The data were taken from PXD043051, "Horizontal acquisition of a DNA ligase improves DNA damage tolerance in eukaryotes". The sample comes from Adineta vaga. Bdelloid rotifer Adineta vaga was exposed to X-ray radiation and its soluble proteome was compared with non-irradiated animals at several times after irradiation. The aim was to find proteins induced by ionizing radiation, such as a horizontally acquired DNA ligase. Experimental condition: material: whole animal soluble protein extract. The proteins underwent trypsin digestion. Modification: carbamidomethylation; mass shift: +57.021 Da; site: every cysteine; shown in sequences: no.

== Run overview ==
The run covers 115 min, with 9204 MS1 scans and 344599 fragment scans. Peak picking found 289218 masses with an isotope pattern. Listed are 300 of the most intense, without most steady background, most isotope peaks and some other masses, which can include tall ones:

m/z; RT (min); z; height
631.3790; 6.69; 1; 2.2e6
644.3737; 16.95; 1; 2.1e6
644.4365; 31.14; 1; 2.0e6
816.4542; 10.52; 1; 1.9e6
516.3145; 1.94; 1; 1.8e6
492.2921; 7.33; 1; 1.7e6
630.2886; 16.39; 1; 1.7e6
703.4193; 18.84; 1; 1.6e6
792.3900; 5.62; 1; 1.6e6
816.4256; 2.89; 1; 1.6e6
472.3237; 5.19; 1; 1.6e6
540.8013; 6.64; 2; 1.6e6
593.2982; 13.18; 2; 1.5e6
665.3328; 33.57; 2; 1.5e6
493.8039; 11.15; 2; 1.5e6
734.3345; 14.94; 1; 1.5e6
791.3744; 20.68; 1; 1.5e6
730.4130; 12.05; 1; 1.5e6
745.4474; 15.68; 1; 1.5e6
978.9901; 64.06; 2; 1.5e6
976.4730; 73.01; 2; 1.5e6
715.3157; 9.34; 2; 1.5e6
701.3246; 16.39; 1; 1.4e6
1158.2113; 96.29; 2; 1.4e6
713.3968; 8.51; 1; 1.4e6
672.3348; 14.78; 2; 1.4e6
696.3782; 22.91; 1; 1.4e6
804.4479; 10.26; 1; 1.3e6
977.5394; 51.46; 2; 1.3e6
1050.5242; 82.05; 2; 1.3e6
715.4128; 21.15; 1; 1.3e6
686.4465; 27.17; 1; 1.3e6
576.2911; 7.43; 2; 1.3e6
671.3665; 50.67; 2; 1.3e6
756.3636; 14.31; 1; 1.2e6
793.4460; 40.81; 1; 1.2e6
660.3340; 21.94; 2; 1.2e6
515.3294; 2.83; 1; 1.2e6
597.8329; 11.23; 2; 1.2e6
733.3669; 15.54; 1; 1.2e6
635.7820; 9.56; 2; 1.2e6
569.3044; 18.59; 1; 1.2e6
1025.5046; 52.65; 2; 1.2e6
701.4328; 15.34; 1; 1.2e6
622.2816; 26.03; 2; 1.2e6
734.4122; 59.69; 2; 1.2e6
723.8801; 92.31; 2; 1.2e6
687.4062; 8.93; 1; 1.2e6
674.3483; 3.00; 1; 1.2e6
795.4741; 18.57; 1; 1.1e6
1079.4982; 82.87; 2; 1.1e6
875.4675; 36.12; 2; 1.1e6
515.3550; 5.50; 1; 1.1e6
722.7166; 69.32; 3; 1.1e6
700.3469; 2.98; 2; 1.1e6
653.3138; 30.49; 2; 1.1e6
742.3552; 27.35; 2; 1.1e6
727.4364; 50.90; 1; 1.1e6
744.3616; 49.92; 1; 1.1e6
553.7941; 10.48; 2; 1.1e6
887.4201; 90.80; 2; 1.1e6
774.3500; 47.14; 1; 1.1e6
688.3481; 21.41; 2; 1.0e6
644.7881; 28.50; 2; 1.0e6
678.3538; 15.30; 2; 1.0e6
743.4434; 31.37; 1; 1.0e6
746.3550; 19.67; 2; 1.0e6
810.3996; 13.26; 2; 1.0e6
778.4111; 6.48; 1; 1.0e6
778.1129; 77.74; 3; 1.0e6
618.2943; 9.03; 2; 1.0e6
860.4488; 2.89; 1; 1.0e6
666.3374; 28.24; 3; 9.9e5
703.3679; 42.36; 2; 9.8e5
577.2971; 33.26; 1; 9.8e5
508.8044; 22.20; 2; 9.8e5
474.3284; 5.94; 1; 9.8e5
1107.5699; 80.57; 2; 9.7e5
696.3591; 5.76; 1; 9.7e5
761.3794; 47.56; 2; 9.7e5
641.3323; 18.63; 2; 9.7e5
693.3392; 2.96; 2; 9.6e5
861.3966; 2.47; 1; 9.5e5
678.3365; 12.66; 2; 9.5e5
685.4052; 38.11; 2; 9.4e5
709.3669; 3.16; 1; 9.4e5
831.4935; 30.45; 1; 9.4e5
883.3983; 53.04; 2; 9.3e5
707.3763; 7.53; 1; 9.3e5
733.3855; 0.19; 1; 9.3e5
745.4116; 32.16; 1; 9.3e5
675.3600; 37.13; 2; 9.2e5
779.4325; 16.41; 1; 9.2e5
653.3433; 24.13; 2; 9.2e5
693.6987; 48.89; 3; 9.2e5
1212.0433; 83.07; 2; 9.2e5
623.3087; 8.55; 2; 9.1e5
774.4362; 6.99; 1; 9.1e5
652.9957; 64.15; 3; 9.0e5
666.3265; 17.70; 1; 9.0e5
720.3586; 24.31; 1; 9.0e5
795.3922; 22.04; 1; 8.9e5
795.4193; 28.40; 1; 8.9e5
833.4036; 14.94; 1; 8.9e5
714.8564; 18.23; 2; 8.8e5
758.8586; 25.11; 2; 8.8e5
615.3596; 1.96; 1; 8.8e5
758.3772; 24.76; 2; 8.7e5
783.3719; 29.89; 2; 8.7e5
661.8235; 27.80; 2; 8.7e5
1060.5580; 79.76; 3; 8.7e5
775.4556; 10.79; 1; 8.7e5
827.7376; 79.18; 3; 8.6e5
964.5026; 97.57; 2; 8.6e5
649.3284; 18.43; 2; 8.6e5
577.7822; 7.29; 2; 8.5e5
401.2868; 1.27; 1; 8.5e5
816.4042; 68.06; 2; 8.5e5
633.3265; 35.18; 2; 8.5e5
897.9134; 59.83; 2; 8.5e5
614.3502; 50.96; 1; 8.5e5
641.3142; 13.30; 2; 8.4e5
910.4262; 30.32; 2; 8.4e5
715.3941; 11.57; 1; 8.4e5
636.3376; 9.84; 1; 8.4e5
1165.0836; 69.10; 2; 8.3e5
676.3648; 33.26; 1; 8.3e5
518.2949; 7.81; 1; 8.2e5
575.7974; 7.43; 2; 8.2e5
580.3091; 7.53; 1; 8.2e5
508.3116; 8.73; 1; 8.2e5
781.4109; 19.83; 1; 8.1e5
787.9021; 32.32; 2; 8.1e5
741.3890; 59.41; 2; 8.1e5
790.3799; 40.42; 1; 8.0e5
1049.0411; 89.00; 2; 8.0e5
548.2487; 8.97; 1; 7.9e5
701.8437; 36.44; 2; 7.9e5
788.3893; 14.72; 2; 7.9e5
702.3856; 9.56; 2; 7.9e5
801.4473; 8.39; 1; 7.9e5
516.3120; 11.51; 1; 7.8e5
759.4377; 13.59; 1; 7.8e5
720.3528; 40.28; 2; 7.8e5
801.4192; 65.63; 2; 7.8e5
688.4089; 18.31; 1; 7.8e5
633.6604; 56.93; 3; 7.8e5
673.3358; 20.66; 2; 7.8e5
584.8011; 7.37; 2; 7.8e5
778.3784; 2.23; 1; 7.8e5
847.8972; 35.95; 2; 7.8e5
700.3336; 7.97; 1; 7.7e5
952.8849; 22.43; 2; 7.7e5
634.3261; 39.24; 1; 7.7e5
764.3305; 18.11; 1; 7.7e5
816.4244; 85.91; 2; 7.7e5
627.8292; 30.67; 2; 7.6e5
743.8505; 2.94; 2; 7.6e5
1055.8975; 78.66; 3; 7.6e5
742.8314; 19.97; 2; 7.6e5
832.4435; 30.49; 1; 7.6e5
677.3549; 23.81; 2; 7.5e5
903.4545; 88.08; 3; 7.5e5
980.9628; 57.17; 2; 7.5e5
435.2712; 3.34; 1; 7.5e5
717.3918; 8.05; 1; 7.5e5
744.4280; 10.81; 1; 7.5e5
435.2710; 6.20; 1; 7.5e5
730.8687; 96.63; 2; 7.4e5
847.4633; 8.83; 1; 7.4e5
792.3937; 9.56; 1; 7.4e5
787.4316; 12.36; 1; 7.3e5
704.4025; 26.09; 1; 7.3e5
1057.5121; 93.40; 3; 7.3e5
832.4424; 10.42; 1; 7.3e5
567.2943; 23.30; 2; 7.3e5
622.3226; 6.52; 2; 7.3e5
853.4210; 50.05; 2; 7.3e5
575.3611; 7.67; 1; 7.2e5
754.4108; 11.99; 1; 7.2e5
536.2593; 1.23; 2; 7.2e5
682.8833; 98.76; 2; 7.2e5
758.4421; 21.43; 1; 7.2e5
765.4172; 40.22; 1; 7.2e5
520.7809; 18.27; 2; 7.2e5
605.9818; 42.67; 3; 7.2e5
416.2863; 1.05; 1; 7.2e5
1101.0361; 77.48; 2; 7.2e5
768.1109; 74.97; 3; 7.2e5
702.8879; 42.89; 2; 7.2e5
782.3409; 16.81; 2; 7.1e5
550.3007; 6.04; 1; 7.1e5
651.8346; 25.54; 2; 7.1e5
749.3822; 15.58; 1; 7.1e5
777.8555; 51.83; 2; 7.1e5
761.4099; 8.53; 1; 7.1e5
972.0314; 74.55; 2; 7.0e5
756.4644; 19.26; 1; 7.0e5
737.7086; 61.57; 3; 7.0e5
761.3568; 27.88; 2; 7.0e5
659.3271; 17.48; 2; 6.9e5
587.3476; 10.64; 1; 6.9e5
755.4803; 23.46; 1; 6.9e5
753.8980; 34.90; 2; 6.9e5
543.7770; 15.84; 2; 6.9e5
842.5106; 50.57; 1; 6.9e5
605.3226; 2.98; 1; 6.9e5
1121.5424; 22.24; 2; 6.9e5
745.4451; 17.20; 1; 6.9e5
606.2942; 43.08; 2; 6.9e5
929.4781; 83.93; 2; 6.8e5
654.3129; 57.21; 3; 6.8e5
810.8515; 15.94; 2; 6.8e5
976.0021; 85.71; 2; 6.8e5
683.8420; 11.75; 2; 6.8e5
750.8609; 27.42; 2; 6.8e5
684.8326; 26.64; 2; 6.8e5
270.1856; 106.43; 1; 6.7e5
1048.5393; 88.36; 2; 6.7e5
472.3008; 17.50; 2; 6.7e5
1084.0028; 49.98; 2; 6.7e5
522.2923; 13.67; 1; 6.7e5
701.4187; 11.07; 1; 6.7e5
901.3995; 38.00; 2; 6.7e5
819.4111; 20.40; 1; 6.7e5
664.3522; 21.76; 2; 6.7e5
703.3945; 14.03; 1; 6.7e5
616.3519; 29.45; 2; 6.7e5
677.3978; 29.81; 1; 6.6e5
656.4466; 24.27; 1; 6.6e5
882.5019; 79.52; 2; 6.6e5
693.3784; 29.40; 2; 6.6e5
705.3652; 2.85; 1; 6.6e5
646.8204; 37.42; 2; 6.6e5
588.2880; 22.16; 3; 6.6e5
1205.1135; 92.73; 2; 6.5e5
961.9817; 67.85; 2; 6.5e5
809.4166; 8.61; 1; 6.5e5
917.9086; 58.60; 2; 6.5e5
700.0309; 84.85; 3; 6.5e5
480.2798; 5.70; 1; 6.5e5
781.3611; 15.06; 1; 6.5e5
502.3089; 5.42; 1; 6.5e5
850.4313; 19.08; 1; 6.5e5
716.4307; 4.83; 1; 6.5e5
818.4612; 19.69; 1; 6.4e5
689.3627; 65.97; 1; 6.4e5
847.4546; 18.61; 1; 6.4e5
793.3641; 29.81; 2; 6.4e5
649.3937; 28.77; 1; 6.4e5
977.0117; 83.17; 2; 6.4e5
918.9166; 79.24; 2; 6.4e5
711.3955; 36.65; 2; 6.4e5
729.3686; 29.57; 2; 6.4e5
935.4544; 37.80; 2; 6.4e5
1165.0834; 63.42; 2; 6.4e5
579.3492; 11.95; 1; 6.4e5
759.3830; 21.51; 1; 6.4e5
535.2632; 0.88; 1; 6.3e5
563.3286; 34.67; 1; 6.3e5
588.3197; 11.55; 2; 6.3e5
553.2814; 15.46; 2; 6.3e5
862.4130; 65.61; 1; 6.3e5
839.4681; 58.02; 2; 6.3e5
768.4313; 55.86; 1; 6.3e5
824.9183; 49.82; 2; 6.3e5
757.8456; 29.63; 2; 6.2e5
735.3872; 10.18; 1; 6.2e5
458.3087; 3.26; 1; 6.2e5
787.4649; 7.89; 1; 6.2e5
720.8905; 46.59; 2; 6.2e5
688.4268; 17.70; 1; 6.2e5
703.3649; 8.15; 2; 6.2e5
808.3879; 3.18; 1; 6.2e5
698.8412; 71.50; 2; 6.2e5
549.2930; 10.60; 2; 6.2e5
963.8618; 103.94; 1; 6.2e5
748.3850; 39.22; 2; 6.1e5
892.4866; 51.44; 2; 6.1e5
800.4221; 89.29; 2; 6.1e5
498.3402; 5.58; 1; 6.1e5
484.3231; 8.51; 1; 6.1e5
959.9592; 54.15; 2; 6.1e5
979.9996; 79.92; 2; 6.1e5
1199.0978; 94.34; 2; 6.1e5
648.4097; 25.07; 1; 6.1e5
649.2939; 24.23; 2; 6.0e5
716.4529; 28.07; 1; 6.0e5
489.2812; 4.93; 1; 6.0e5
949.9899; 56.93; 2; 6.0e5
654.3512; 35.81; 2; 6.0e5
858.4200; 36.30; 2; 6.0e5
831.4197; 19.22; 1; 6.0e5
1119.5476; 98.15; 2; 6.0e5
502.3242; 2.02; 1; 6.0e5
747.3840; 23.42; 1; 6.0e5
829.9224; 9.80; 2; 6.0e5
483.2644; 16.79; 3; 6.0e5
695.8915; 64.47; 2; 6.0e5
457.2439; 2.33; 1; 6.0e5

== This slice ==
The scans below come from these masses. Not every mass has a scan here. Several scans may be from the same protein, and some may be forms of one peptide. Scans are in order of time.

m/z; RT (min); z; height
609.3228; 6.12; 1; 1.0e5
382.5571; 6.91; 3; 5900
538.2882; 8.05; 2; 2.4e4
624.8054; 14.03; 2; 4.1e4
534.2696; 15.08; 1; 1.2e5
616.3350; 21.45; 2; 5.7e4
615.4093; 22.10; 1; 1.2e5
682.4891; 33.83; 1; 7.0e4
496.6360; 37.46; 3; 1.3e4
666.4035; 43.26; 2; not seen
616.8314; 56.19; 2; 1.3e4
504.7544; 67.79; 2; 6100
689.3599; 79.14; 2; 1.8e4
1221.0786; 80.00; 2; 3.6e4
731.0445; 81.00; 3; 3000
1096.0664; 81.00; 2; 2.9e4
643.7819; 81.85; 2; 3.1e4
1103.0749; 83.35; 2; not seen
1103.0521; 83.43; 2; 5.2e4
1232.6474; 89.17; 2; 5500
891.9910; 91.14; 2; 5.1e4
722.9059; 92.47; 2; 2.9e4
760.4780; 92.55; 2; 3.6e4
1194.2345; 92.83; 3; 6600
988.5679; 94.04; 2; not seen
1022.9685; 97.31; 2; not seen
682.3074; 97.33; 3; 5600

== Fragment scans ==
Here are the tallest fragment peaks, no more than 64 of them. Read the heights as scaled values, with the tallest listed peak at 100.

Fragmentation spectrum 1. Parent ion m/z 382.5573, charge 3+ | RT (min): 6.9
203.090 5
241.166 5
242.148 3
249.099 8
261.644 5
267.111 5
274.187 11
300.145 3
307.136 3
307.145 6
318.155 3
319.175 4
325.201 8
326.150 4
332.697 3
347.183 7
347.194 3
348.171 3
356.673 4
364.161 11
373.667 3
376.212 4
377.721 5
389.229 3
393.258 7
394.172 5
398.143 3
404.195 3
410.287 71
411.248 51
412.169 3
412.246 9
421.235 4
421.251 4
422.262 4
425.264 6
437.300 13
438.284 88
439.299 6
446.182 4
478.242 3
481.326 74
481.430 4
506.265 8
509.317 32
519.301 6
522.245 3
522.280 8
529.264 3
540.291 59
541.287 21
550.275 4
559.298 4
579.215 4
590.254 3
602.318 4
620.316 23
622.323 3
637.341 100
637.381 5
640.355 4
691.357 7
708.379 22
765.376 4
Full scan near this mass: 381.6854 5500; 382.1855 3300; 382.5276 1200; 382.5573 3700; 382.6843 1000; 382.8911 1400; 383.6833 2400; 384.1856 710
Annotation: internal EH-H2O 249.099 | y4-H2O++ 261.644 | internal EH 267.111 | y2+ 274.187 | y5++ 319.175 | b3+ 325.201 | internal PEH 364.161 | a4+ 410.287 | y3+ 411.248 | b4-NH3+ 421.251 | b4+ 438.284 | a5+ 481.326 | b5+ 509.317 | y4-H2O+ 522.280 | y4+ 540.291 | y5-NH3+ 620.316 | y5+ 637.341 | y6-NH3+ 691.357 | y6+ 708.379
Assignment: RAPLAPEHVR
Estimated confidence: confident, 99%
Protein: a variant or close relative of Saccharopine dehydrogenase (NAD(+), L-glutamate-forming) (XAT740_LOCUS5019, A0A813VHY5, Adineta ricciae)

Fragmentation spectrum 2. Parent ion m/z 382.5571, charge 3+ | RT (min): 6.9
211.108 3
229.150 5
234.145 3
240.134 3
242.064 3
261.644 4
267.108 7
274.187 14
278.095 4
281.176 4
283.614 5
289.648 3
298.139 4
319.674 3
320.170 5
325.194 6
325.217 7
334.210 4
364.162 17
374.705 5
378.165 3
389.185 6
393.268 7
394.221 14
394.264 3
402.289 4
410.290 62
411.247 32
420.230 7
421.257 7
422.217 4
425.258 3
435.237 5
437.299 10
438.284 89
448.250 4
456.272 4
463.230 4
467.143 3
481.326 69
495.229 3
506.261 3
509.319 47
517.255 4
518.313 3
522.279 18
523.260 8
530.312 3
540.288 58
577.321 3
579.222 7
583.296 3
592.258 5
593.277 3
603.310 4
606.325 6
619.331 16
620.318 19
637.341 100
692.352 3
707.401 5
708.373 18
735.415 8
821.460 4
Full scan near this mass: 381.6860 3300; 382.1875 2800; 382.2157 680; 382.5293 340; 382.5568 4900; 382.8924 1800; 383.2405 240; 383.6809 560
Same precursor as scan 1 and at about the same time. Recurring here: that scan's b3+, b4+, b5+, y2+, y3+, y4+, y5+ and y6+.
Annotation: y4-H2O++ 261.644 | internal EH 267.108 | y2+ 274.187 | internal APE 298.139 | b3+ 325.194 | internal PEH 364.162 | y3-NH3+ 394.221 | a4+ 410.290 | y3+ 411.247 | b4-NH3+ 421.257 | b4+ 438.284 | internal PEHV 463.230 | a5+ 481.326 | b5+ 509.319 | y4-H2O+ 522.279 | y4-NH3+ 523.260 | y4+ 540.288 | y5-H2O+ 619.331 | y5-NH3+ 620.318 | y5+ 637.341 | y6+ 708.373 | b7+ 735.415 | y7+ 821.460
Assignment: RAPLAPEHVR
Estimated confidence: confident, 99%
Protein: a variant or close relative of Saccharopine dehydrogenase (NAD(+), L-glutamate-forming) (XAT740_LOCUS5019, A0A813VHY5, Adineta ricciae)

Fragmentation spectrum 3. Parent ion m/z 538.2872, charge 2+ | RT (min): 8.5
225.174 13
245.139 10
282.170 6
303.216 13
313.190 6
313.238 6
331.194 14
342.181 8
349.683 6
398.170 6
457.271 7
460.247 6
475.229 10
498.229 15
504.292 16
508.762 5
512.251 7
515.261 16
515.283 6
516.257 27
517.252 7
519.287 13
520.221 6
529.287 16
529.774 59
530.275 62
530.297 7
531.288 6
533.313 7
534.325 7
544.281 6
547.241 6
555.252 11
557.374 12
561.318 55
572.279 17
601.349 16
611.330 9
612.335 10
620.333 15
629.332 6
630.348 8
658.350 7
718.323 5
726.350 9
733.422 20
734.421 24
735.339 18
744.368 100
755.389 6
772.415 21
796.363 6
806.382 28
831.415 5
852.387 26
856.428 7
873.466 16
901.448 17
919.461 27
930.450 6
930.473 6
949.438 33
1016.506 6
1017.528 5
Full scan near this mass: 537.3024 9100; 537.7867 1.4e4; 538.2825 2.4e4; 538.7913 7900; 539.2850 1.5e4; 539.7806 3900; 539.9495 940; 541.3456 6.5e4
Annotation: a3+ 313.238 | internal GPNE 398.170 | y4-NH3+ 498.229 | b4+ 504.292 | y4+ 515.261 | prec-H2O++ 529.287 | prec-NH3++ 529.774 | prec-NH3++ 13C 530.275 | b5-NH3+ 544.281 | y5-NH3+ 555.252 | b5+ 561.318 | y5+ 572.279 | y6-NH3+ 718.323 | y6+ 735.339 | b7-NH3+ 755.389 | b7+ 772.415 | y7+ 806.382 | b8+ 901.448 | y8+ 919.461
Assignment: RLAYGPNER
Estimated confidence: confident, 99%
Protein: Saccharopine dehydrogenase (NAD(+), L-glutamate-forming) (XAT740_LOCUS5019, A0A813VHY5, Adineta ricciae)

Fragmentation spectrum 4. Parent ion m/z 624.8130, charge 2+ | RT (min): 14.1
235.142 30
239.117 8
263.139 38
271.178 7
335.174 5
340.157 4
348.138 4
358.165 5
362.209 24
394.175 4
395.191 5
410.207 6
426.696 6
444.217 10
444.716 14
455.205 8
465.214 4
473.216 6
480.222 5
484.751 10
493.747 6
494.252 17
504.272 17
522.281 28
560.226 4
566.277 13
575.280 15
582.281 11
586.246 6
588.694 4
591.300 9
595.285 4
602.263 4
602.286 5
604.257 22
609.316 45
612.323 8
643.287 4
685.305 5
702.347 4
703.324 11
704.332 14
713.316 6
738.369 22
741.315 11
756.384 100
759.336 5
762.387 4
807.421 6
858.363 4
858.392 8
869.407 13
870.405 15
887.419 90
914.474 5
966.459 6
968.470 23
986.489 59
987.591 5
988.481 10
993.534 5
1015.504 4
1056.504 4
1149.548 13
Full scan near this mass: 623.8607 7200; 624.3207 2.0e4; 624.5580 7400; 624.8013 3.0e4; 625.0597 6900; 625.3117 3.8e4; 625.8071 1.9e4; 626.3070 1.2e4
Annotation: a2+ 235.142 | b2+ 263.139 | b3+ 362.209 | y7++ 444.217 | internal FSHT 473.216 | y8-H2O++ 484.751 | y8++ 493.747 | y4-H2O+ 504.272 | y4+ 522.281 | y9-H2O++ 566.277 | y9++ 575.280 | y5-H2O+ 591.300 | y5+ 609.316 | y6-H2O+ 738.369 | y6+ 756.384 | y7-H2O+ 869.407 | y7-NH3+ 870.405 | y7+ 887.419 | y8-H2O+ 968.470 | y8+ 986.489 | y9+ 1149.548
Assignment: VYVMFSHTHK
Estimated confidence: confident, 99%
Protein: Saccharopine dehydrogenase (NAD(+), L-glutamate-forming) (XAT740_LOCUS5019, A0A813VHY5, Adineta ricciae)

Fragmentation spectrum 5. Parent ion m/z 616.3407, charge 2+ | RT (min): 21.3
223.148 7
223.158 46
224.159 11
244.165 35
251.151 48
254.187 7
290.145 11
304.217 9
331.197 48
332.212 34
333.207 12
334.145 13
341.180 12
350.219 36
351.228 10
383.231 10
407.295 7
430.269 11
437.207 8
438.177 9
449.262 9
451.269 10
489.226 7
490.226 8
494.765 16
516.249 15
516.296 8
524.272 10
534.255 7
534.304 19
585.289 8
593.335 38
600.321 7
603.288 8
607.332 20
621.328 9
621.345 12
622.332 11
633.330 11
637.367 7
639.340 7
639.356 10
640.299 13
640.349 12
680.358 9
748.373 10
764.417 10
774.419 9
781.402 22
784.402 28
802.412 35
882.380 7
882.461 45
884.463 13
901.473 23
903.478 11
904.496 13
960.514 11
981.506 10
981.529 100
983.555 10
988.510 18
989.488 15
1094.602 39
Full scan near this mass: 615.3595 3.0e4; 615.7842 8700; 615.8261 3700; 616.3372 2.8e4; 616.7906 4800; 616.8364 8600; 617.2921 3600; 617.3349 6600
Annotation: a2+ 223.158 | a2+ 13C 224.159 | y2+ 244.165 | b2+ 251.151 | y3+ 331.197 | b3-H2O+ 332.212 | b3+ 350.219 | y4+ 430.269 | internal SYVS 437.207 | b4+ 451.269 | b9++ 494.765 | b5-H2O+ 534.304 | y5+ 593.335 | prec-H2O++ 607.332 | b6-H2O+ 621.328 | b6+ 639.340 | y6+ 680.358 | a7+ 774.419 | y7+ 781.402 | b7-H2O+ 784.402 | b7+ 802.412 | y8+ 882.461 | b8+ 901.473 | a9+ 960.514 | y9+ 981.529 | b9+ 988.510 | y10+ 1094.602
Assignment: HLVTTSYVSPK
Estimated confidence: confident, 99%
Protein: Saccharopine dehydrogenase (NAD(+), L-glutamate-forming) (XAT740_LOCUS5019, A0A813VHY5, Adineta ricciae)

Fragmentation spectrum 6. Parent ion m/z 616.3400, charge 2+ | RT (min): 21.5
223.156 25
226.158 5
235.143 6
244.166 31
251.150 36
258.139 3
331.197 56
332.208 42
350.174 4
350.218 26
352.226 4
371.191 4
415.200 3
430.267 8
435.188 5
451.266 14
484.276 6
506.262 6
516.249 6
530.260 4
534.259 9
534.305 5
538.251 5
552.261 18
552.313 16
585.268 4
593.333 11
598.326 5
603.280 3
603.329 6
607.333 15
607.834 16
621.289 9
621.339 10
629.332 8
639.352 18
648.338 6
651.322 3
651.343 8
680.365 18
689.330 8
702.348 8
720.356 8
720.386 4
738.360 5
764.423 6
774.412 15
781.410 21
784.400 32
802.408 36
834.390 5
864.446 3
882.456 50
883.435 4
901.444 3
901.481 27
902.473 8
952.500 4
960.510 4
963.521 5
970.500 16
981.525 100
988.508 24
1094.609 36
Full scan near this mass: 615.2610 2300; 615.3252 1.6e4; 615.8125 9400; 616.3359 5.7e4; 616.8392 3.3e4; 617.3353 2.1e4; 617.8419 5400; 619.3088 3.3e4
The same precursor as scan 5 and at about the same time. Shared peaks include that scan's y3+, y4+, y5+, y6+, y7+, y8+, y9+ and y10+.
Annotation: a2+ 223.156 | y2+ 244.166 | b2+ 251.150 | y3+ 331.197 | b3-H2O+ 332.208 | internal SYV 350.174 | b3+ 350.218 | y4+ 430.267 | b4+ 451.266 | b5-H2O+ 534.305 | b5+ 552.313 | y5+ 593.333 | prec-H2O++ 607.333 | prec-H2O++ 13C 607.834 | b6-H2O+ 621.339 | b6+ 639.352 | y6+ 680.365 | a7+ 774.412 | y7+ 781.410 | b7-H2O+ 784.400 | b7+ 802.408 | y8-H2O+ 864.446 | y8+ 882.456 | b8+ 901.481 | a9+ 960.510 | y9-H2O+ 963.521 | b9-H2O+ 970.500 | y9+ 981.525 | b9+ 988.508 | y10+ 1094.609
Assignment: HLVTTSYVSPK
Estimated confidence: confident, 99%
Protein: Saccharopine dehydrogenase (NAD(+), L-glutamate-forming) (XAT740_LOCUS5019, A0A813VHY5, Adineta ricciae)

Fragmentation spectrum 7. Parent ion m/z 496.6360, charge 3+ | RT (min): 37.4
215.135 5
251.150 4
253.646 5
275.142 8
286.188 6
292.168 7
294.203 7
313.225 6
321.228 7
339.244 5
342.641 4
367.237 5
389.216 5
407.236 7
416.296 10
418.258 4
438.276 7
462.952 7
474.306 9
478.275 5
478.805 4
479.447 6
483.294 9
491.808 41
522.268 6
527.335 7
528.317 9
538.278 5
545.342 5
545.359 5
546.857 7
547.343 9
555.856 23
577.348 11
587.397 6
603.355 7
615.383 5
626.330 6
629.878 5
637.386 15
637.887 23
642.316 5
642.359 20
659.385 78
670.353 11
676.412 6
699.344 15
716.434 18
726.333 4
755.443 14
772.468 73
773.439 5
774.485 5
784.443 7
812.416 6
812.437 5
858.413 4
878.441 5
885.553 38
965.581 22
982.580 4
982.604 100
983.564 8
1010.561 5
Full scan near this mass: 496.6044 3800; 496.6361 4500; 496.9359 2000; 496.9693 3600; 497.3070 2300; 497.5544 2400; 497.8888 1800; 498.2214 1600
Annotation: y2-NH3+ 286.188 | internal YK 292.168 | internal YKP 389.216 | y3+ 416.296 | y11+++ 462.952 | y8-NH3++ 483.294 | y8++ 491.808 | y4-H2O+ 527.335 | y4-NH3+ 528.317 | y4+ 545.342 | y9-NH3++ 547.343 | y9++ 555.856 | b5+ 603.355 | y10++ 637.386 | y10++ 13C 637.887 | y5-NH3+ 642.359 | y5+ 659.385 | b6+ 716.434 | y6-NH3+ 755.443 | y6+ 772.468 | y7+ 885.553 | y8-NH3+ 965.581 | y8+ 982.604
Assignment: TIYKPILNELKR
Estimated confidence: confident, 99%
Protein: Saccharopine dehydrogenase (NAD(+), L-glutamate-forming) (XAT740_LOCUS5019, A0A813VHY5, Adineta ricciae)

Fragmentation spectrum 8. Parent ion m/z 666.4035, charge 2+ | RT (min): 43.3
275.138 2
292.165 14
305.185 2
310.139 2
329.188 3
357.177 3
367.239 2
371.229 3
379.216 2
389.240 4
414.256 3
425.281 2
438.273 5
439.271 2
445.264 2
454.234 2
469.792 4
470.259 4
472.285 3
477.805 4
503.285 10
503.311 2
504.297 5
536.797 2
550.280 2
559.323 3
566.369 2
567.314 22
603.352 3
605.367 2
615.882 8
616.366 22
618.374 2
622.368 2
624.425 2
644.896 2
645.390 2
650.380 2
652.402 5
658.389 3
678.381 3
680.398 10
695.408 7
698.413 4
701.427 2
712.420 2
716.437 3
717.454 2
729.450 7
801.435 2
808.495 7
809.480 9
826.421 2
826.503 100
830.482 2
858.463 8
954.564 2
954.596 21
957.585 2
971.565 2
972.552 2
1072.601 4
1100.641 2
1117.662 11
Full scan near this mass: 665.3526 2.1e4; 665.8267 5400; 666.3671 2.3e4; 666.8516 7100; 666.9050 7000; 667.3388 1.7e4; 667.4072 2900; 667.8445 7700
Relative to scan 7, this peptide measures about 156.09 Da lighter. Shared peaks include scan 7's b5+ and b6+. Shifted by that mass: scan 7's y4+ to 389.240 (y3+ here), y5+ to 503.285 (y4+ here), y6+ to 616.366 (y5+ here), y7+ to 729.450 (y6+ here), y8+ to 826.503 (y7+ here).
Annotation: internal YK 292.165 | internal LNE 357.177 | y3-H2O+ 371.229 | y3+ 389.240 | internal PILN 438.273 | internal ILNE 470.259 | b8++ 472.285 | y8++ 477.805 | y4+ 503.285 | b9++ 536.797 | internal PILNE 567.314 | b5+ 603.352 | y10++ 615.882 | y5+ 616.366 | internal PILNEL 680.398 | b6-H2O+ 698.413 | y6-NH3+ 712.420 | b6+ 716.437 | y6+ 729.450 | y7-H2O+ 808.495 | y7-NH3+ 809.480 | y7+ 826.503 | y8+ 954.596 | b9+ 1072.601 | y9-NH3+ 1100.641 | y9+ 1117.662
Assignment: TIYKPILNELK
Estimated confidence: confident, 99%
Protein: Saccharopine dehydrogenase (NAD(+), L-glutamate-forming) (XAT740_LOCUS5019, A0A813VHY5, Adineta ricciae)

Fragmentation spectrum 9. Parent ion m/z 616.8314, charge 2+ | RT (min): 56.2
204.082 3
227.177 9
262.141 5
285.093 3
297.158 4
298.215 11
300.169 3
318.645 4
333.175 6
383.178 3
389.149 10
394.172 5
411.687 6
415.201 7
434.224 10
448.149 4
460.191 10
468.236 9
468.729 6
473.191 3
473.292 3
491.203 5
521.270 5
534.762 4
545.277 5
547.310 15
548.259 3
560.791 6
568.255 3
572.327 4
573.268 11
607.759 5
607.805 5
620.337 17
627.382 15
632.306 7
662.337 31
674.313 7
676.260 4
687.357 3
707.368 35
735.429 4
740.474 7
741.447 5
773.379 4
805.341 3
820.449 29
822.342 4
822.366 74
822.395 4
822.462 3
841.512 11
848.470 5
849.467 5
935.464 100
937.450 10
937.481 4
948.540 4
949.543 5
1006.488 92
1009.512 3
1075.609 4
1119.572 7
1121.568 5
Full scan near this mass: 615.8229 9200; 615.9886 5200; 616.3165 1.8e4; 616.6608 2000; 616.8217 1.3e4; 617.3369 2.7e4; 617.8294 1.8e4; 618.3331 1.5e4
Annotation: b2+ 227.177 | y2+ 262.141 | b3+ 298.215 | y3+ 333.175 | internal ICD 389.149 | y7++ 411.687 | y4+ 434.224 | internal AICD 460.191 | y8++ 468.236 | y5+ 547.310 | y6+ 662.337 | y7-NH3+ 805.341 | y7+ 822.366 | y8+ 935.464 | y9+ 1006.488 | y10+ 1119.572
Assignment: LLAICDITADK
Estimated confidence: confident, 99%
Protein: Saccharopine dehydrogenase (NAD(+), L-glutamate-forming) (XAT740_LOCUS5019, A0A813VHY5, Adineta ricciae)
Further peaks fit a co-eluting peptide: LWDLSVGTSTR/2 at m/z 617.82, with b2+ 300.169 | b3+ 415.201 | y5+ 521.270 | y6+ 620.337 | y7+ 707.368 | y10+ 1121.568

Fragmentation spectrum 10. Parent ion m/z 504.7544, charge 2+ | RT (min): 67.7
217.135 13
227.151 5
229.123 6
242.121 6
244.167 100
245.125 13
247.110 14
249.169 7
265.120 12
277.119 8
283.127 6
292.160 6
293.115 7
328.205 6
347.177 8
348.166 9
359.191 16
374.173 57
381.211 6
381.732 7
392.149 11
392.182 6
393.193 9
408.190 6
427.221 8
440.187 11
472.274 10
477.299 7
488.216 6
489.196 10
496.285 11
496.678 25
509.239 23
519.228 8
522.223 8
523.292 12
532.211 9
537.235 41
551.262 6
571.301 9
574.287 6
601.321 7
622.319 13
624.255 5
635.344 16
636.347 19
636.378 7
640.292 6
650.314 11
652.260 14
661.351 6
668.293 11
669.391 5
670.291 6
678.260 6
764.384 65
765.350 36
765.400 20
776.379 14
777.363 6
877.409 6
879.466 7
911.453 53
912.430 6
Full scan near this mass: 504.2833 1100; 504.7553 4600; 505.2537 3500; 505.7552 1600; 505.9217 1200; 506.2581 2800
Annotation: a2+ 217.135 | y2+ 244.167 | b2+ 245.125 | internal EY-CO 265.120 | internal FE 277.119 | internal EY 293.115 | y3+ 359.191 | b3+ 374.173 | internal YID 392.182 | y4+ 472.274 | a4+ 509.239 | b4-H2O+ 519.228 | b4+ 537.235 | y5+ 635.344 | b5+ 650.314 | y6+ 764.384 | b6+ 765.350 | y7+ 911.453
Assignment: PFEYIDPK
Estimated confidence: confident, 99%
Protein: Saccharopine dehydrogenase (NAD(+), L-glutamate-forming) (XAT740_LOCUS5019, A0A813VHY5, Adineta ricciae)

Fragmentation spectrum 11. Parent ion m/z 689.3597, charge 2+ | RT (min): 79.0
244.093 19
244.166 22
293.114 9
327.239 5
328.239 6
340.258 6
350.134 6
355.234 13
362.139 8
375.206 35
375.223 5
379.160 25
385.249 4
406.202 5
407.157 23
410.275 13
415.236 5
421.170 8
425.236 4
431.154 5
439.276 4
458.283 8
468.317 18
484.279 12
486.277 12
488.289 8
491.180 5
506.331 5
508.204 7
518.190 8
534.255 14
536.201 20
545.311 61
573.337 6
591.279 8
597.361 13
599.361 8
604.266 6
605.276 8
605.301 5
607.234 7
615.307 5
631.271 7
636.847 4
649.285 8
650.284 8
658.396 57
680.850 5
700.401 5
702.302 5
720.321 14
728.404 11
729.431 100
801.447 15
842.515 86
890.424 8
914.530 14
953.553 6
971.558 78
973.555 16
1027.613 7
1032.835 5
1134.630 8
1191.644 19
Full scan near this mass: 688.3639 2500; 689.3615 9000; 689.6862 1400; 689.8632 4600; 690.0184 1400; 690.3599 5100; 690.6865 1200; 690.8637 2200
Annotation: b3+ 244.093 | y2+ 244.166 | internal YE 293.114 | internal GYE 350.134 | internal IALG 355.234 | y3+ 375.206 | a4+ 379.160 | b4+ 407.157 | internal LGLM 415.236 | internal AGYE 421.170 | y9++ 486.277 | y4+ 488.289 | a5+ 508.204 | b5-H2O+ 518.190 | b5+ 536.201 | y5+ 545.311 | b6-H2O+ 631.271 | b6+ 649.285 | y6+ 658.396 | prec-NH3++ 680.850 | b7-H2O+ 702.302 | b7+ 720.321 | y7+ 729.431 | y8+ 842.515 | b9+ 890.424 | y9-H2O+ 953.553 | y9+ 971.558 | y10+ 1134.630 | y11+ 1191.644
Assignment: DAGYEIALGLMPK
Estimated confidence: confident, 99%
Protein: Saccharopine dehydrogenase (NAD(+), L-glutamate-forming) (XAT740_LOCUS5019, A0A813VHY5, Adineta ricciae)

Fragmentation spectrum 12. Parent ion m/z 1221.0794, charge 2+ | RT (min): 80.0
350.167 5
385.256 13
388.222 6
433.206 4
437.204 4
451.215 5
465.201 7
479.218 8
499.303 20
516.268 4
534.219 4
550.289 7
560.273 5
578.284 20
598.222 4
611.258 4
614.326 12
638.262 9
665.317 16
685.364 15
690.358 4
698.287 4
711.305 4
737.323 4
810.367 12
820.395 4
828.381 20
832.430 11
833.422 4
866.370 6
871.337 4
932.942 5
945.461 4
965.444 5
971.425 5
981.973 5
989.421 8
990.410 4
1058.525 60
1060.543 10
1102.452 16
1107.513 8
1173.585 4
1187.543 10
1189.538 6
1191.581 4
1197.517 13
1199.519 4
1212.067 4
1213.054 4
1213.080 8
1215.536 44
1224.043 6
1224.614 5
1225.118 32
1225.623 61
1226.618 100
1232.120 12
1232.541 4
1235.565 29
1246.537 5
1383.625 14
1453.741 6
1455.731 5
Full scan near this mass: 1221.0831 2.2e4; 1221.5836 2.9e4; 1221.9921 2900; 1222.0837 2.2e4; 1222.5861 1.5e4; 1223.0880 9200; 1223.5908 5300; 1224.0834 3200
Annotation: y3+ 385.256 | internal SYVS 437.204 | internal DSYV 465.201 | b4+ 479.218 | y4+ 499.303 | a5+ 550.289 | b5-H2O+ 560.273 | b5+ 578.284 | y5+ 614.326 | b6+ 665.317 | y6+ 685.364 | y13-NH3++ 690.358 | b7-H2O+ 810.367 | b7+ 828.381 | y7+ 832.430 | y18++ 981.973 | y9+ 1058.525 | b10+ 1102.452 | a11+ 1187.543 | b11-H2O+ 1197.517 | prec-H2O++ 1212.067 | b11+ 1215.536 | y11+ 1226.618 | b13+ 1383.625 | y14+ 1453.741
Assignment: IDSYVSYCGGLPAPEFADNPLR
Estimated confidence: confident, 99%
Protein: Saccharopine dehydrogenase (NAD(+), L-glutamate-forming) (XAT740_LOCUS5019, A0A813VHY5, Adineta ricciae)

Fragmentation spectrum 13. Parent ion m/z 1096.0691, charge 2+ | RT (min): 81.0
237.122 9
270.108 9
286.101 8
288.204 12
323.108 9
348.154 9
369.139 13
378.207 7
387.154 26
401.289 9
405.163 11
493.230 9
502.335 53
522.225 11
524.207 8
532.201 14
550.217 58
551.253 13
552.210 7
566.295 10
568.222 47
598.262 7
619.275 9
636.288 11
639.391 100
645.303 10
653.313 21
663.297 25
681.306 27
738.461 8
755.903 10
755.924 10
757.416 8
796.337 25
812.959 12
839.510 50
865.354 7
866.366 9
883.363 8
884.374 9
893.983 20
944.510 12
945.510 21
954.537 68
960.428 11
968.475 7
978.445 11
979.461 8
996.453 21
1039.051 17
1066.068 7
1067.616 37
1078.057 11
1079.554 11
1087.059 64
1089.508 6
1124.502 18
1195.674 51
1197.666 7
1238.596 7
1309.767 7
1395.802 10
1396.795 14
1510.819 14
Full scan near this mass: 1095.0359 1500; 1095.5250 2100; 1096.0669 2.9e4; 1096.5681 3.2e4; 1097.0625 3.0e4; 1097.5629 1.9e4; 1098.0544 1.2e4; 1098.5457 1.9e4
Annotation: b3-H2O+ 286.101 | y2+ 288.204 | b4-H2O+ 387.154 | y3+ 401.289 | b4+ 405.163 | internal TYID 493.230 | y4+ 502.335 | b5-H2O+ 550.217 | b5+ 568.222 | y5+ 639.391 | a6+ 653.313 | b6-H2O+ 663.297 | b6+ 681.306 | y6+ 738.461 | y13++ 755.924 | b7+ 796.337 | y7+ 839.510 | b8-H2O+ 865.354 | b8+ 883.363 | b8+ 13C 884.374 | y15++ 893.983 | y16++ 944.510 | y8+ 954.537 | b9-H2O+ 978.445 | b9+ 996.453 | y9+ 1067.616 | prec-H2O++ 1087.059 | b10+ 1124.502 | y10+ 1195.674 | y12+ 1395.802 | y12+ 13C 1396.795 | y13+ 1510.819
Assignment: DSTTYIDSLQLDTVHTILR
Estimated confidence: confident, 99%
Protein: Saccharopine dehydrogenase (NAD(+), L-glutamate-forming) (XAT740_LOCUS5019, A0A813VHY5, Adineta ricciae)

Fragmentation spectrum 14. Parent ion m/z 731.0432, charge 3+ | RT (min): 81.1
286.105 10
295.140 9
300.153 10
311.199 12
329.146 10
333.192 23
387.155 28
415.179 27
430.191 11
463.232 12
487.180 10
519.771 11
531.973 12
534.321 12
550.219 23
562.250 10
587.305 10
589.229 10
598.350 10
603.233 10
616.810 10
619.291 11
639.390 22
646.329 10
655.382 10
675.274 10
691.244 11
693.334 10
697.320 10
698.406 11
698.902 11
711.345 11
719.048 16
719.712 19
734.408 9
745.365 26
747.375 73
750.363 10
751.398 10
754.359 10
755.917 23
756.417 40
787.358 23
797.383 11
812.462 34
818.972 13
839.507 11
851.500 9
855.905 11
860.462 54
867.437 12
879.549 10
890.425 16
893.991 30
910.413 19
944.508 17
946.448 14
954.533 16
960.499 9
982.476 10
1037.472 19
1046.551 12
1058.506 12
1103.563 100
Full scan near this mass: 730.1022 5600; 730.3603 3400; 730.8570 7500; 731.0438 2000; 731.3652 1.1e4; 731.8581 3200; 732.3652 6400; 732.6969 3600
The same neutral mass as scan 13, at another charge and at about the same time. Recurring here: scan 13's y5+, y7+, y8+, y13++, y15++ and y16++.
Annotation: b3-H2O+ 286.105 | y5-H2O++ 311.199 | b4-H2O+ 387.155 | y9++ 534.321 | b5-H2O+ 550.219 | y10++ 598.350 | y5+ 639.390 | y12++ 698.406 | y12++ 13C 698.902 | y13++ 755.917 | y13++ 13C 756.417 | y14++ 812.462 | y7+ 839.507 | y15++ 893.991 | y16++ 944.508 | y8+ 954.533
Assignment: DSTTYIDSLQLDTVHTILR
Estimated confidence: confident, 99%
Protein: Saccharopine dehydrogenase (NAD(+), L-glutamate-forming) (XAT740_LOCUS5019, A0A813VHY5, Adineta ricciae)

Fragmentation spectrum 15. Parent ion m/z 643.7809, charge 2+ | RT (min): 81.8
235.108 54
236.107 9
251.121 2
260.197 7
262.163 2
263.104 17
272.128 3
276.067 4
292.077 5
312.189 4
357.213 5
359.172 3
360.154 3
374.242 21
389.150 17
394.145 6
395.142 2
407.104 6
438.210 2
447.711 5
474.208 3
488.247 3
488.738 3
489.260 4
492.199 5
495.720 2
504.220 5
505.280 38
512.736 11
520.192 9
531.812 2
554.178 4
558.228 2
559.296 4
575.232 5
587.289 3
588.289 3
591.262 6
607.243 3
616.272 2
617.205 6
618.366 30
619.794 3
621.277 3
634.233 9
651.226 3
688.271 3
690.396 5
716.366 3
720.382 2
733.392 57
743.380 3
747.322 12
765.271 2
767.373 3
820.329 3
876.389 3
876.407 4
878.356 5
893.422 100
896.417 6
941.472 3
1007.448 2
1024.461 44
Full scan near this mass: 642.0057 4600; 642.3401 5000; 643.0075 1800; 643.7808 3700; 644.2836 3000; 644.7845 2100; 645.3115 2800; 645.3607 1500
Annotation: a2+ 235.108 | y2+ 260.197 | b2+ 263.104 | internal CD 276.067 | internal MC 292.077 | y3-NH3+ 357.213 | y3+ 374.242 | internal CDL 389.150 | b3+ 394.145 | internal MCD 407.104 | y7-H2O++ 438.210 | y4-NH3+ 488.247 | y8-NH3++ 504.220 | y4+ 505.280 | y8++ 512.736 | internal MCDL 520.192 | b4+ 554.178 | y5+ 618.366 | y6-NH3+ 716.366 | y6+ 733.392 | y7-NH3+ 876.389 | y7+ 893.422 | y8-NH3+ 1007.448 | y8+ 1024.461
Assignment: DFMCDLMNLK
Estimated confidence: confident, 99%
Protein: Saccharopine dehydrogenase (NAD(+), L-glutamate-forming) (XAT740_LOCUS5019, A0A813VHY5, Adineta ricciae)

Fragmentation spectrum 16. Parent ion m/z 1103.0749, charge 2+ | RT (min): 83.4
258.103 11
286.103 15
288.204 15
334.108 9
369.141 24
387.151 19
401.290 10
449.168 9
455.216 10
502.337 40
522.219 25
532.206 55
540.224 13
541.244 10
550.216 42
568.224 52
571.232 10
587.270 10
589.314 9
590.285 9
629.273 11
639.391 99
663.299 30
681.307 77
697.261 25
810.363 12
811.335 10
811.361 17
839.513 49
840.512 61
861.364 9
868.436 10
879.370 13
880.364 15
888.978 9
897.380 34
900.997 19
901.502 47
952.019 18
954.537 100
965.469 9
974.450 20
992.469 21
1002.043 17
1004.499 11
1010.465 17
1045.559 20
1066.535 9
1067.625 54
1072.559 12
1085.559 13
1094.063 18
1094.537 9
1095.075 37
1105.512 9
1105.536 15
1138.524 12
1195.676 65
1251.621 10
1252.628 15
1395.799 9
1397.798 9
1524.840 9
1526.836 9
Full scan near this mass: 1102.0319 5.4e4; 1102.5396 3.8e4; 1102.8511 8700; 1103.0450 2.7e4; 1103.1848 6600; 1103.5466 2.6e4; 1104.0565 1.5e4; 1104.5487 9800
Annotation: none
Assignment: not identified

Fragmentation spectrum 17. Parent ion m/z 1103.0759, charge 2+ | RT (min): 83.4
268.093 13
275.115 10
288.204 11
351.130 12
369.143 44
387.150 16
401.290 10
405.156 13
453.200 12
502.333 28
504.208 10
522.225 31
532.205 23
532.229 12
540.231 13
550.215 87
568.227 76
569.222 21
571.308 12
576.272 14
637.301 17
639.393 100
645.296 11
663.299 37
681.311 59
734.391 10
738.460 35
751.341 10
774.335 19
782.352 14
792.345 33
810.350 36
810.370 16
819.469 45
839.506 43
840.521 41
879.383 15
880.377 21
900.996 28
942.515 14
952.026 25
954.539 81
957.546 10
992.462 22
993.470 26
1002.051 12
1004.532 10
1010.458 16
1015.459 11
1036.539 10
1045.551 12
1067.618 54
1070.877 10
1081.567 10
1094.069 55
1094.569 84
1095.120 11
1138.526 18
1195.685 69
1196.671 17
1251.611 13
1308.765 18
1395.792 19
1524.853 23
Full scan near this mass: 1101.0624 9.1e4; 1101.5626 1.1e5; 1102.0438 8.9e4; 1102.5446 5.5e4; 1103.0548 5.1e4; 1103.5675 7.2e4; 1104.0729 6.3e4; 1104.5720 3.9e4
Annotation: none
Assignment: unassigned

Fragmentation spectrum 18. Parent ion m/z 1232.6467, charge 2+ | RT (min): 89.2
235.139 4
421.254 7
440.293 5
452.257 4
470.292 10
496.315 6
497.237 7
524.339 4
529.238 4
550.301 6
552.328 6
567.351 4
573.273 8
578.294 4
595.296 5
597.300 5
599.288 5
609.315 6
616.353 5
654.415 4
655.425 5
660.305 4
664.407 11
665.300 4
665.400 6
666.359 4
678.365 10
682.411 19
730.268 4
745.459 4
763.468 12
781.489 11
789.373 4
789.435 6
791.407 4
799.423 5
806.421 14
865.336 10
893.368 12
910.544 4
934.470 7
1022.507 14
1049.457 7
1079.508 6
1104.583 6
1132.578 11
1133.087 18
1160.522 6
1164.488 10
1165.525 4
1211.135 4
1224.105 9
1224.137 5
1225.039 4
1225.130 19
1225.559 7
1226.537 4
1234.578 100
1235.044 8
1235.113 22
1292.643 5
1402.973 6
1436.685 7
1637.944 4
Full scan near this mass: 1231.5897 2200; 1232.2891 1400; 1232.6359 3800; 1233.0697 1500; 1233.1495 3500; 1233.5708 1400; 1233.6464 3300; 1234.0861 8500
Annotation: y3+ 421.254 | y4+ 550.301 | a7+ 654.415 | b7-H2O+ 664.407 | y5+ 678.365 | b7+ 682.411 | b8-H2O+ 763.468 | b8+ 781.489 | y7+ 806.421 | b9-H2O+ 910.544 | y8+ 934.470 | y22++ 1132.578 | y22++ 13C 1133.087 | prec-NH3++ 1224.137
Assignment: SIGPLTIVFTGSGNVSQGAQEVFR
Estimated confidence: fairly confident, 90%
Protein: Saccharopine dehydrogenase (NAD(+), L-glutamate-forming) (XAT740_LOCUS5019, A0A813VHY5, Adineta ricciae)

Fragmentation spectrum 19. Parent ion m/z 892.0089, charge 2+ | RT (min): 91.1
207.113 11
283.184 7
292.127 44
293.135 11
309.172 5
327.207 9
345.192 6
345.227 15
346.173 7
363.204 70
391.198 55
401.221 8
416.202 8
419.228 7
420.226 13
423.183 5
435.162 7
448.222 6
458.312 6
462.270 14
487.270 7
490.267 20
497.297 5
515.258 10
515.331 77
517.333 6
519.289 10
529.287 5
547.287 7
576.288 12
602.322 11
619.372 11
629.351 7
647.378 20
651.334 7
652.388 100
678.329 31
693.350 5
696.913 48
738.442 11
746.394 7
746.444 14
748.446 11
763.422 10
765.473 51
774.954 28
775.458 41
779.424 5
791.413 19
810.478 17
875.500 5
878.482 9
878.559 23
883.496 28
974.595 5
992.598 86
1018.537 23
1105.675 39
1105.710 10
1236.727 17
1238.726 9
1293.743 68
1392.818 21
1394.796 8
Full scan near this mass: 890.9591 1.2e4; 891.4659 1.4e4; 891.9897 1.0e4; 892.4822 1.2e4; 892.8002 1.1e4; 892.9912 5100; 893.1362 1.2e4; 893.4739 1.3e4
Annotation: a2+ 207.113 | b3+ 292.127 | y3+ 345.227 | a4+ 363.204 | b4+ 391.198 | internal VGMI 401.221 | y4+ 458.312 | a5+ 462.270 | b5+ 490.267 | y5+ 515.331 | b6+ 547.287 | y12++ 647.378 | y6+ 652.388 | b7+ 678.329 | y13++ 696.913 | y14++ 746.444 | y7-NH3+ 748.446 | a8+ 763.422 | y7+ 765.473 | y15++ 774.954 | y15++ 13C 775.458 | b8+ 791.413 | y16++ 810.478 | y8+ 878.559 | prec-NH3++ 883.496 | y9+ 992.598 | b10+ 1018.537 | y10+ 1105.675 | y11+ 1236.727 | y12+ 1293.743 | y13+ 1392.818
Assignment: YAGVVGMINILHGLGLR
Estimated confidence: confident, 99%
Protein: Saccharopine dehydrogenase (NAD(+), L-glutamate-forming) (XAT740_LOCUS5019, A0A813VHY5, Adineta ricciae)

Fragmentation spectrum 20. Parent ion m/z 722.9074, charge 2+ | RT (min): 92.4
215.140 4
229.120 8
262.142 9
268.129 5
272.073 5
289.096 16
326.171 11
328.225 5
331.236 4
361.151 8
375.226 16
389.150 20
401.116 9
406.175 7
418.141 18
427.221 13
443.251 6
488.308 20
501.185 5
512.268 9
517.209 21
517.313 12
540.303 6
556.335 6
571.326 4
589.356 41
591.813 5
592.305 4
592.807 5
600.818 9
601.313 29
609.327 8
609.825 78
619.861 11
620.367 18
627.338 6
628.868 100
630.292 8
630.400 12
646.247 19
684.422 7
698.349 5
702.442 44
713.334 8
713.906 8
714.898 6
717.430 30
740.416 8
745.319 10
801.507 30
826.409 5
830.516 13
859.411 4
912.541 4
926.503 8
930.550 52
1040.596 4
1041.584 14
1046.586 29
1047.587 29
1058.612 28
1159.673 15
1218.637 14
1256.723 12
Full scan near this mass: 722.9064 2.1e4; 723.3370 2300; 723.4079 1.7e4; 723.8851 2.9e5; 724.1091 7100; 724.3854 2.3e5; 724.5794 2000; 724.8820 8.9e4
Annotation: b3-H2O+ 268.129 | internal PLD 326.171 | y3+ 331.236 | internal TPLD 427.221 | internal LDTL 443.251 | y4+ 517.313 | internal PLDTL 540.303 | y10-H2O++ 571.326 | y11-H2O++ 619.861 | internal PLDTLS 627.338 | y11++ 628.868 | y5+ 630.400 | prec-H2O++ 713.906 | y6+ 717.430 | y7+ 830.516 | y9+ 1046.586 | y9+ 13C 1047.587 | y10+ 1159.673 | y11+ 1256.723
Assignment: STPLDTLSIWLAK
Estimated confidence: tentative, 50%
Other possibilities: STPIDTLSIWLAK, tentative, 50%
Protein: Saccharopine dehydrogenase (NAD(+), L-glutamate-forming) (XAT740_LOCUS5019, A0A813VHY5, Adineta ricciae)
Further peaks fit a co-eluting peptide: DICQEVLTLLDK/2 at m/z 723.88, with b2+ 229.120 | y2+ 262.142 | y3+ 375.226 | b3+ 389.150 | y4+ 488.308 | b4+ 517.209 | y5+ 589.356 | b5+ 646.247 | y6+ 702.442 | b6+ 745.319 | y7+ 801.507 | y8+ 930.550 | y9+ 1058.612 | y10+ 1218.637

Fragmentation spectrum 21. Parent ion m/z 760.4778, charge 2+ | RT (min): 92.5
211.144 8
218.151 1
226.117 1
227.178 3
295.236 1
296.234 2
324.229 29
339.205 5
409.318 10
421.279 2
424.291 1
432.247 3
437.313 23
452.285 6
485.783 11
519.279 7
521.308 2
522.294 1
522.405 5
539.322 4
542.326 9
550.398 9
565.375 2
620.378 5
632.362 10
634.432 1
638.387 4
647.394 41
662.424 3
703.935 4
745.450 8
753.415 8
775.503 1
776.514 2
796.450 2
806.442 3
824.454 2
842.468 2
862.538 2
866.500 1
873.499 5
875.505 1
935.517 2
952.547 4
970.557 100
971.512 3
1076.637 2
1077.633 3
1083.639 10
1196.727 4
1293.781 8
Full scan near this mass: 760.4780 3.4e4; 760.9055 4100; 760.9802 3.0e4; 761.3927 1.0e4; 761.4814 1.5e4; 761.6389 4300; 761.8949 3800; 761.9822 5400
Annotation: none
Assignment: none found

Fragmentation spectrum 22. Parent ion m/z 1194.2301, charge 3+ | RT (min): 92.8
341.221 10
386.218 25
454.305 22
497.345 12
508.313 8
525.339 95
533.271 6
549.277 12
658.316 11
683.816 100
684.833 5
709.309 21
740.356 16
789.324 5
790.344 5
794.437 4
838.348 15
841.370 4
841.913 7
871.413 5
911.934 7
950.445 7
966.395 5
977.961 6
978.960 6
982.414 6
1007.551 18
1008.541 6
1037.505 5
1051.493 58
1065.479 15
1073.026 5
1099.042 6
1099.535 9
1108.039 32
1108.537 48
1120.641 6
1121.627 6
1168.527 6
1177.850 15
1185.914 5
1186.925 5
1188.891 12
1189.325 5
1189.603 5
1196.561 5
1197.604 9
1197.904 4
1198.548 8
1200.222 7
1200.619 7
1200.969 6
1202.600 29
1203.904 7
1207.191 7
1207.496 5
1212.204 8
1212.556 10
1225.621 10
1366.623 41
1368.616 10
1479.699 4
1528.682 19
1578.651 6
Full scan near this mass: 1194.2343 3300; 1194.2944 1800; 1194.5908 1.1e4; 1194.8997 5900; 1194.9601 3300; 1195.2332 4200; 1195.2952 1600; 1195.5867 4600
Annotation: y3+ 386.218 | y4+ 549.277 | internal PGFNLE 658.316 | y11++ 683.816 | y5+ 709.309 | y12++ 740.356 | y6+ 838.348 | y8+ 1065.479 | y9+ 1212.556 | y11+ 1366.623 | y12+ 1479.699
Assignment: IIQLTPNGGVIEDGCTTANFLPGFNLECYPNR
Estimated confidence: fairly confident, 90%
Protein: Saccharopine dehydrogenase (NAD(+), L-glutamate-forming) (XAT740_LOCUS5019, A0A813VHY5, Adineta ricciae)

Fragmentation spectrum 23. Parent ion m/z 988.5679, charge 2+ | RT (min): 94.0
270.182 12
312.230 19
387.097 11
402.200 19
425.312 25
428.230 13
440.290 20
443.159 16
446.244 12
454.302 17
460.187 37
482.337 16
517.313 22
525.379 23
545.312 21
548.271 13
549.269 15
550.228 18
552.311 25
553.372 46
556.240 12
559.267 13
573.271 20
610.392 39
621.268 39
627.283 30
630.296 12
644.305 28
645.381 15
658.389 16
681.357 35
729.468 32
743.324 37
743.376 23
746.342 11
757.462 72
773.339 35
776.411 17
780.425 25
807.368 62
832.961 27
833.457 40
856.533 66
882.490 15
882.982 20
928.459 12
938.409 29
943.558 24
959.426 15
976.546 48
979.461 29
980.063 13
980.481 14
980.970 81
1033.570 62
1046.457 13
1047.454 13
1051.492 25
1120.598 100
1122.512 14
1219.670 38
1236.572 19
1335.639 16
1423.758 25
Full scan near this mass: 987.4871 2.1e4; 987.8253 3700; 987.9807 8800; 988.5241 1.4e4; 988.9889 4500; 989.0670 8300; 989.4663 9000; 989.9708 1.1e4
Annotation: internal VLG 270.182 | b3+ 312.230 | b4+ 425.312 | b5+ 482.337 | a6+ 525.379 | y4+ 552.311 | b6+ 553.372 | b7+ 610.392 | y5+ 681.357 | a8+ 729.468 | b8+ 757.462 | y15++ 776.411 | y6+ 780.425 | y16++ 832.961 | y16++ 13C 833.457 | b9+ 856.533 | y17++ 882.490 | b10+ 943.558 | y8+ 976.546 | y9+ 1033.570 | y10+ 1120.598 | y11+ 1219.670 | y13+ 1423.758
Assignment: VLVLGAGFVSGPVVEYLTR
Estimated confidence: confident, 99%
Protein: Saccharopine dehydrogenase (NAD(+), L-glutamate-forming) (XAT740_LOCUS5019, A0A813VHY5, Adineta ricciae)

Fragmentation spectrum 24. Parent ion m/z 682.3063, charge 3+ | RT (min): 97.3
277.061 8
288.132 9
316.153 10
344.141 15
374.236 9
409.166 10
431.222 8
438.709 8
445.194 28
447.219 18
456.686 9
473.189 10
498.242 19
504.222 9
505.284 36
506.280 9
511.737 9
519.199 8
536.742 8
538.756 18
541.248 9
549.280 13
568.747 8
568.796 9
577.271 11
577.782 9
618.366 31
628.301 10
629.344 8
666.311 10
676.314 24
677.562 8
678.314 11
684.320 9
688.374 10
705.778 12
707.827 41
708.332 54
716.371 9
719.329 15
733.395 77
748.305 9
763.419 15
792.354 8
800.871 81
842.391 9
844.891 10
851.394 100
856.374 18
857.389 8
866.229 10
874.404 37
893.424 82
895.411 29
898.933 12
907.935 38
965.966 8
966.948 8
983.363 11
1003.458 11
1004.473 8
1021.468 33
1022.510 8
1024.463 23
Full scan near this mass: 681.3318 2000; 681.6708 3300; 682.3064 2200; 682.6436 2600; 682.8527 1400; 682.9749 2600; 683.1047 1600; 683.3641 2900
Compared with scan 15, the neutral mass is about 758.35 Da heavier. The peaks in common include scan 15's y3+, y4+, y5+, y6+, y7+ and y8+. Moved by the same mass: that scan's b2+ to 1021.468 (b8+ here).
Annotation: internal TW 288.132 | a3+ 316.153 | b3+ 344.141 | y3+ 374.236 | y7-NH3++ 438.709 | b4+ 445.194 | y7++ 447.219 | y8-NH3++ 504.222 | y4+ 505.284 | y9-H2O++ 577.271 | y5+ 618.366 | prec-H2O+++ 676.314 | b11-NH3++ 705.778 | y11++ 707.827 | y11++ 13C 708.332 | y6-NH3+ 716.371 | y6+ 733.395 | y12-NH3++ 792.354 | y12++ 800.871 | y13-H2O++ 842.391 | y13++ 851.394 | b7-H2O+ 856.374 | b7+ 874.404 | y7+ 893.424 | y14-H2O++ 898.933 | y14++ 907.935 | b8-H2O+ 1003.458 | b8+ 1021.468 | y8+ 1024.463
Assignment: DDLTWKDFMCDLMNLK
Estimated confidence: fairly confident, 90%
Protein: Saccharopine dehydrogenase (NAD(+), L-glutamate-forming) (XAT740_LOCUS5019, A0A813VHY5, Adineta ricciae)

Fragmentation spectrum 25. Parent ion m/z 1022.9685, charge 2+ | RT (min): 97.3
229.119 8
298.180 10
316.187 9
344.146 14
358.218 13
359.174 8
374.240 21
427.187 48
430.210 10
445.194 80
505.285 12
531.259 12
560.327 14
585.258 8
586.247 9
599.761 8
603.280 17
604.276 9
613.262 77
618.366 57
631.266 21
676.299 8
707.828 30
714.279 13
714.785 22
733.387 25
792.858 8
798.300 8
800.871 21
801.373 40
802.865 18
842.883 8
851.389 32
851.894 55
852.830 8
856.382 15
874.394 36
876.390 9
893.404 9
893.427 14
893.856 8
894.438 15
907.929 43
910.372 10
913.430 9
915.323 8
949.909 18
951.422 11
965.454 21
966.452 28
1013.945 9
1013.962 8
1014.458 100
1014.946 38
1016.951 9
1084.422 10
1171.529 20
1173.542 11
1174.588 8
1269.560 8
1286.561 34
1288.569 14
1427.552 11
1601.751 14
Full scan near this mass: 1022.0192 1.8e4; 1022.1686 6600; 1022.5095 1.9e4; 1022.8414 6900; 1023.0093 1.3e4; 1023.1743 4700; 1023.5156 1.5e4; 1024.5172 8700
The same neutral mass as scan 24, in a different charge state and at about the same time. Recurring here: scan 24's y4+, y5+, y6+, y7+, y11++, y12++, y13++ and y14++.
Annotation: internal DL 229.119 | b3+ 344.146 | internal LMN 359.174 | y3+ 374.240 | b4-H2O+ 427.187 | internal WKD 430.210 | b4+ 445.194 | y4+ 505.285 | internal TWKD 531.259 | a5+ 603.280 | b5-H2O+ 613.262 | y5+ 618.366 | b5+ 631.266 | y11++ 707.828 | b11++ 714.279 | b11++ 13C 714.785 | y6+ 733.387 | y12++ 800.871 | y12++ 13C 801.373 | y13-NH3++ 842.883 | y13++ 851.389 | y13++ 13C 851.894 | b7-H2O+ 856.382 | b7+ 874.394 | y7-NH3+ 876.390 | y7+ 893.427 | y7+ 13C 894.438 | y14++ 907.929 | b15++ 949.909 | y15++ 965.454 | prec-H2O++ 1013.962 | prec-NH3++ 1014.458 | y9+ 1171.529 | y10+ 1286.561 | b11+ 1427.552
Assignment: DDLTWKDFMCDLMNLK
Estimated confidence: confident, 99%
Protein: Saccharopine dehydrogenase (NAD(+), L-glutamate-forming) (XAT740_LOCUS5019, A0A813VHY5, Adineta ricciae)

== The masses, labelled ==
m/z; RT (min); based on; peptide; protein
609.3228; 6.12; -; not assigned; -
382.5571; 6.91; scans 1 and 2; RAPLAPEHVR; a variant or close relative of Saccharopine dehydrogenase (NAD(+), L-glutamate-forming) (A0A813VHY5)
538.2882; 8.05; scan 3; RLAYGPNER; Saccharopine dehydrogenase (NAD(+), L-glutamate-forming) (A0A813VHY5)
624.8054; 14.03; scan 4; VYVMFSHTHK; Saccharopine dehydrogenase (NAD(+), L-glutamate-forming) (A0A813VHY5)
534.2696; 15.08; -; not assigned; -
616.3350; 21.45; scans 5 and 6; HLVTTSYVSPK; Saccharopine dehydrogenase (NAD(+), L-glutamate-forming) (A0A813VHY5)
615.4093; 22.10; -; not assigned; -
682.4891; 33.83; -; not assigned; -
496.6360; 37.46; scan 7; TIYKPILNELKR; Saccharopine dehydrogenase (NAD(+), L-glutamate-forming) (A0A813VHY5)
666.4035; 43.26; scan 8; TIYKPILNELK; Saccharopine dehydrogenase (NAD(+), L-glutamate-forming) (A0A813VHY5)
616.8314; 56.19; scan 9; LLAICDITADK; Saccharopine dehydrogenase (NAD(+), L-glutamate-forming) (A0A813VHY5)
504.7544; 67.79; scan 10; PFEYIDPK; Saccharopine dehydrogenase (NAD(+), L-glutamate-forming) (A0A813VHY5)
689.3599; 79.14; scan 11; DAGYEIALGLMPK; Saccharopine dehydrogenase (NAD(+), L-glutamate-forming) (A0A813VHY5)
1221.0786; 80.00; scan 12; IDSYVSYCGGLPAPEFADNPLR; Saccharopine dehydrogenase (NAD(+), L-glutamate-forming) (A0A813VHY5)
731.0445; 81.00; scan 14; DSTTYIDSLQLDTVHTILR; Saccharopine dehydrogenase (NAD(+), L-glutamate-forming) (A0A813VHY5)
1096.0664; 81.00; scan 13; DSTTYIDSLQLDTVHTILR; Saccharopine dehydrogenase (NAD(+), L-glutamate-forming) (A0A813VHY5)
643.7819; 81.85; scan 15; DFMCDLMNLK; Saccharopine dehydrogenase (NAD(+), L-glutamate-forming) (A0A813VHY5)
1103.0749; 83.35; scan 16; not assigned; -
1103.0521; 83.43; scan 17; not assigned; -
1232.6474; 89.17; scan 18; SIGPLTIVFTGSGNVSQGAQEVFR; Saccharopine dehydrogenase (NAD(+), L-glutamate-forming) (A0A813VHY5)
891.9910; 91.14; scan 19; YAGVVGMINILHGLGLR; Saccharopine dehydrogenase (NAD(+), L-glutamate-forming) (A0A813VHY5)
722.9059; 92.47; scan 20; STPLDTLSIWLAK (I or L uncertain); Saccharopine dehydrogenase (NAD(+), L-glutamate-forming) (A0A813VHY5)
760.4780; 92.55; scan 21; not assigned; -
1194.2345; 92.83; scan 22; IIQLTPNGGVIEDGCTTANFLPGFNLECYPNR; Saccharopine dehydrogenase (NAD(+), L-glutamate-forming) (A0A813VHY5)
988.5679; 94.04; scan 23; VLVLGAGFVSGPVVEYLTR; Saccharopine dehydrogenase (NAD(+), L-glutamate-forming) (A0A813VHY5)
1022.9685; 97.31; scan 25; DDLTWKDFMCDLMNLK; Saccharopine dehydrogenase (NAD(+), L-glutamate-forming) (A0A813VHY5)
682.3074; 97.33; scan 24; DDLTWKDFMCDLMNLK; Saccharopine dehydrogenase (NAD(+), L-glutamate-forming) (A0A813VHY5)

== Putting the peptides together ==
- Scans 1, 2, 3, 4, 5, 6, 7, 8, 9, 10, 11, 12, 13, 14, 15, 18, 19, 20, 22, 23, 24 and 25: 18 peptides of Saccharopine dehydrogenase (NAD(+), L-glutamate-forming) (XAT740_LOCUS5019, A0A813VHY5, Adineta ricciae) or of its close relatives.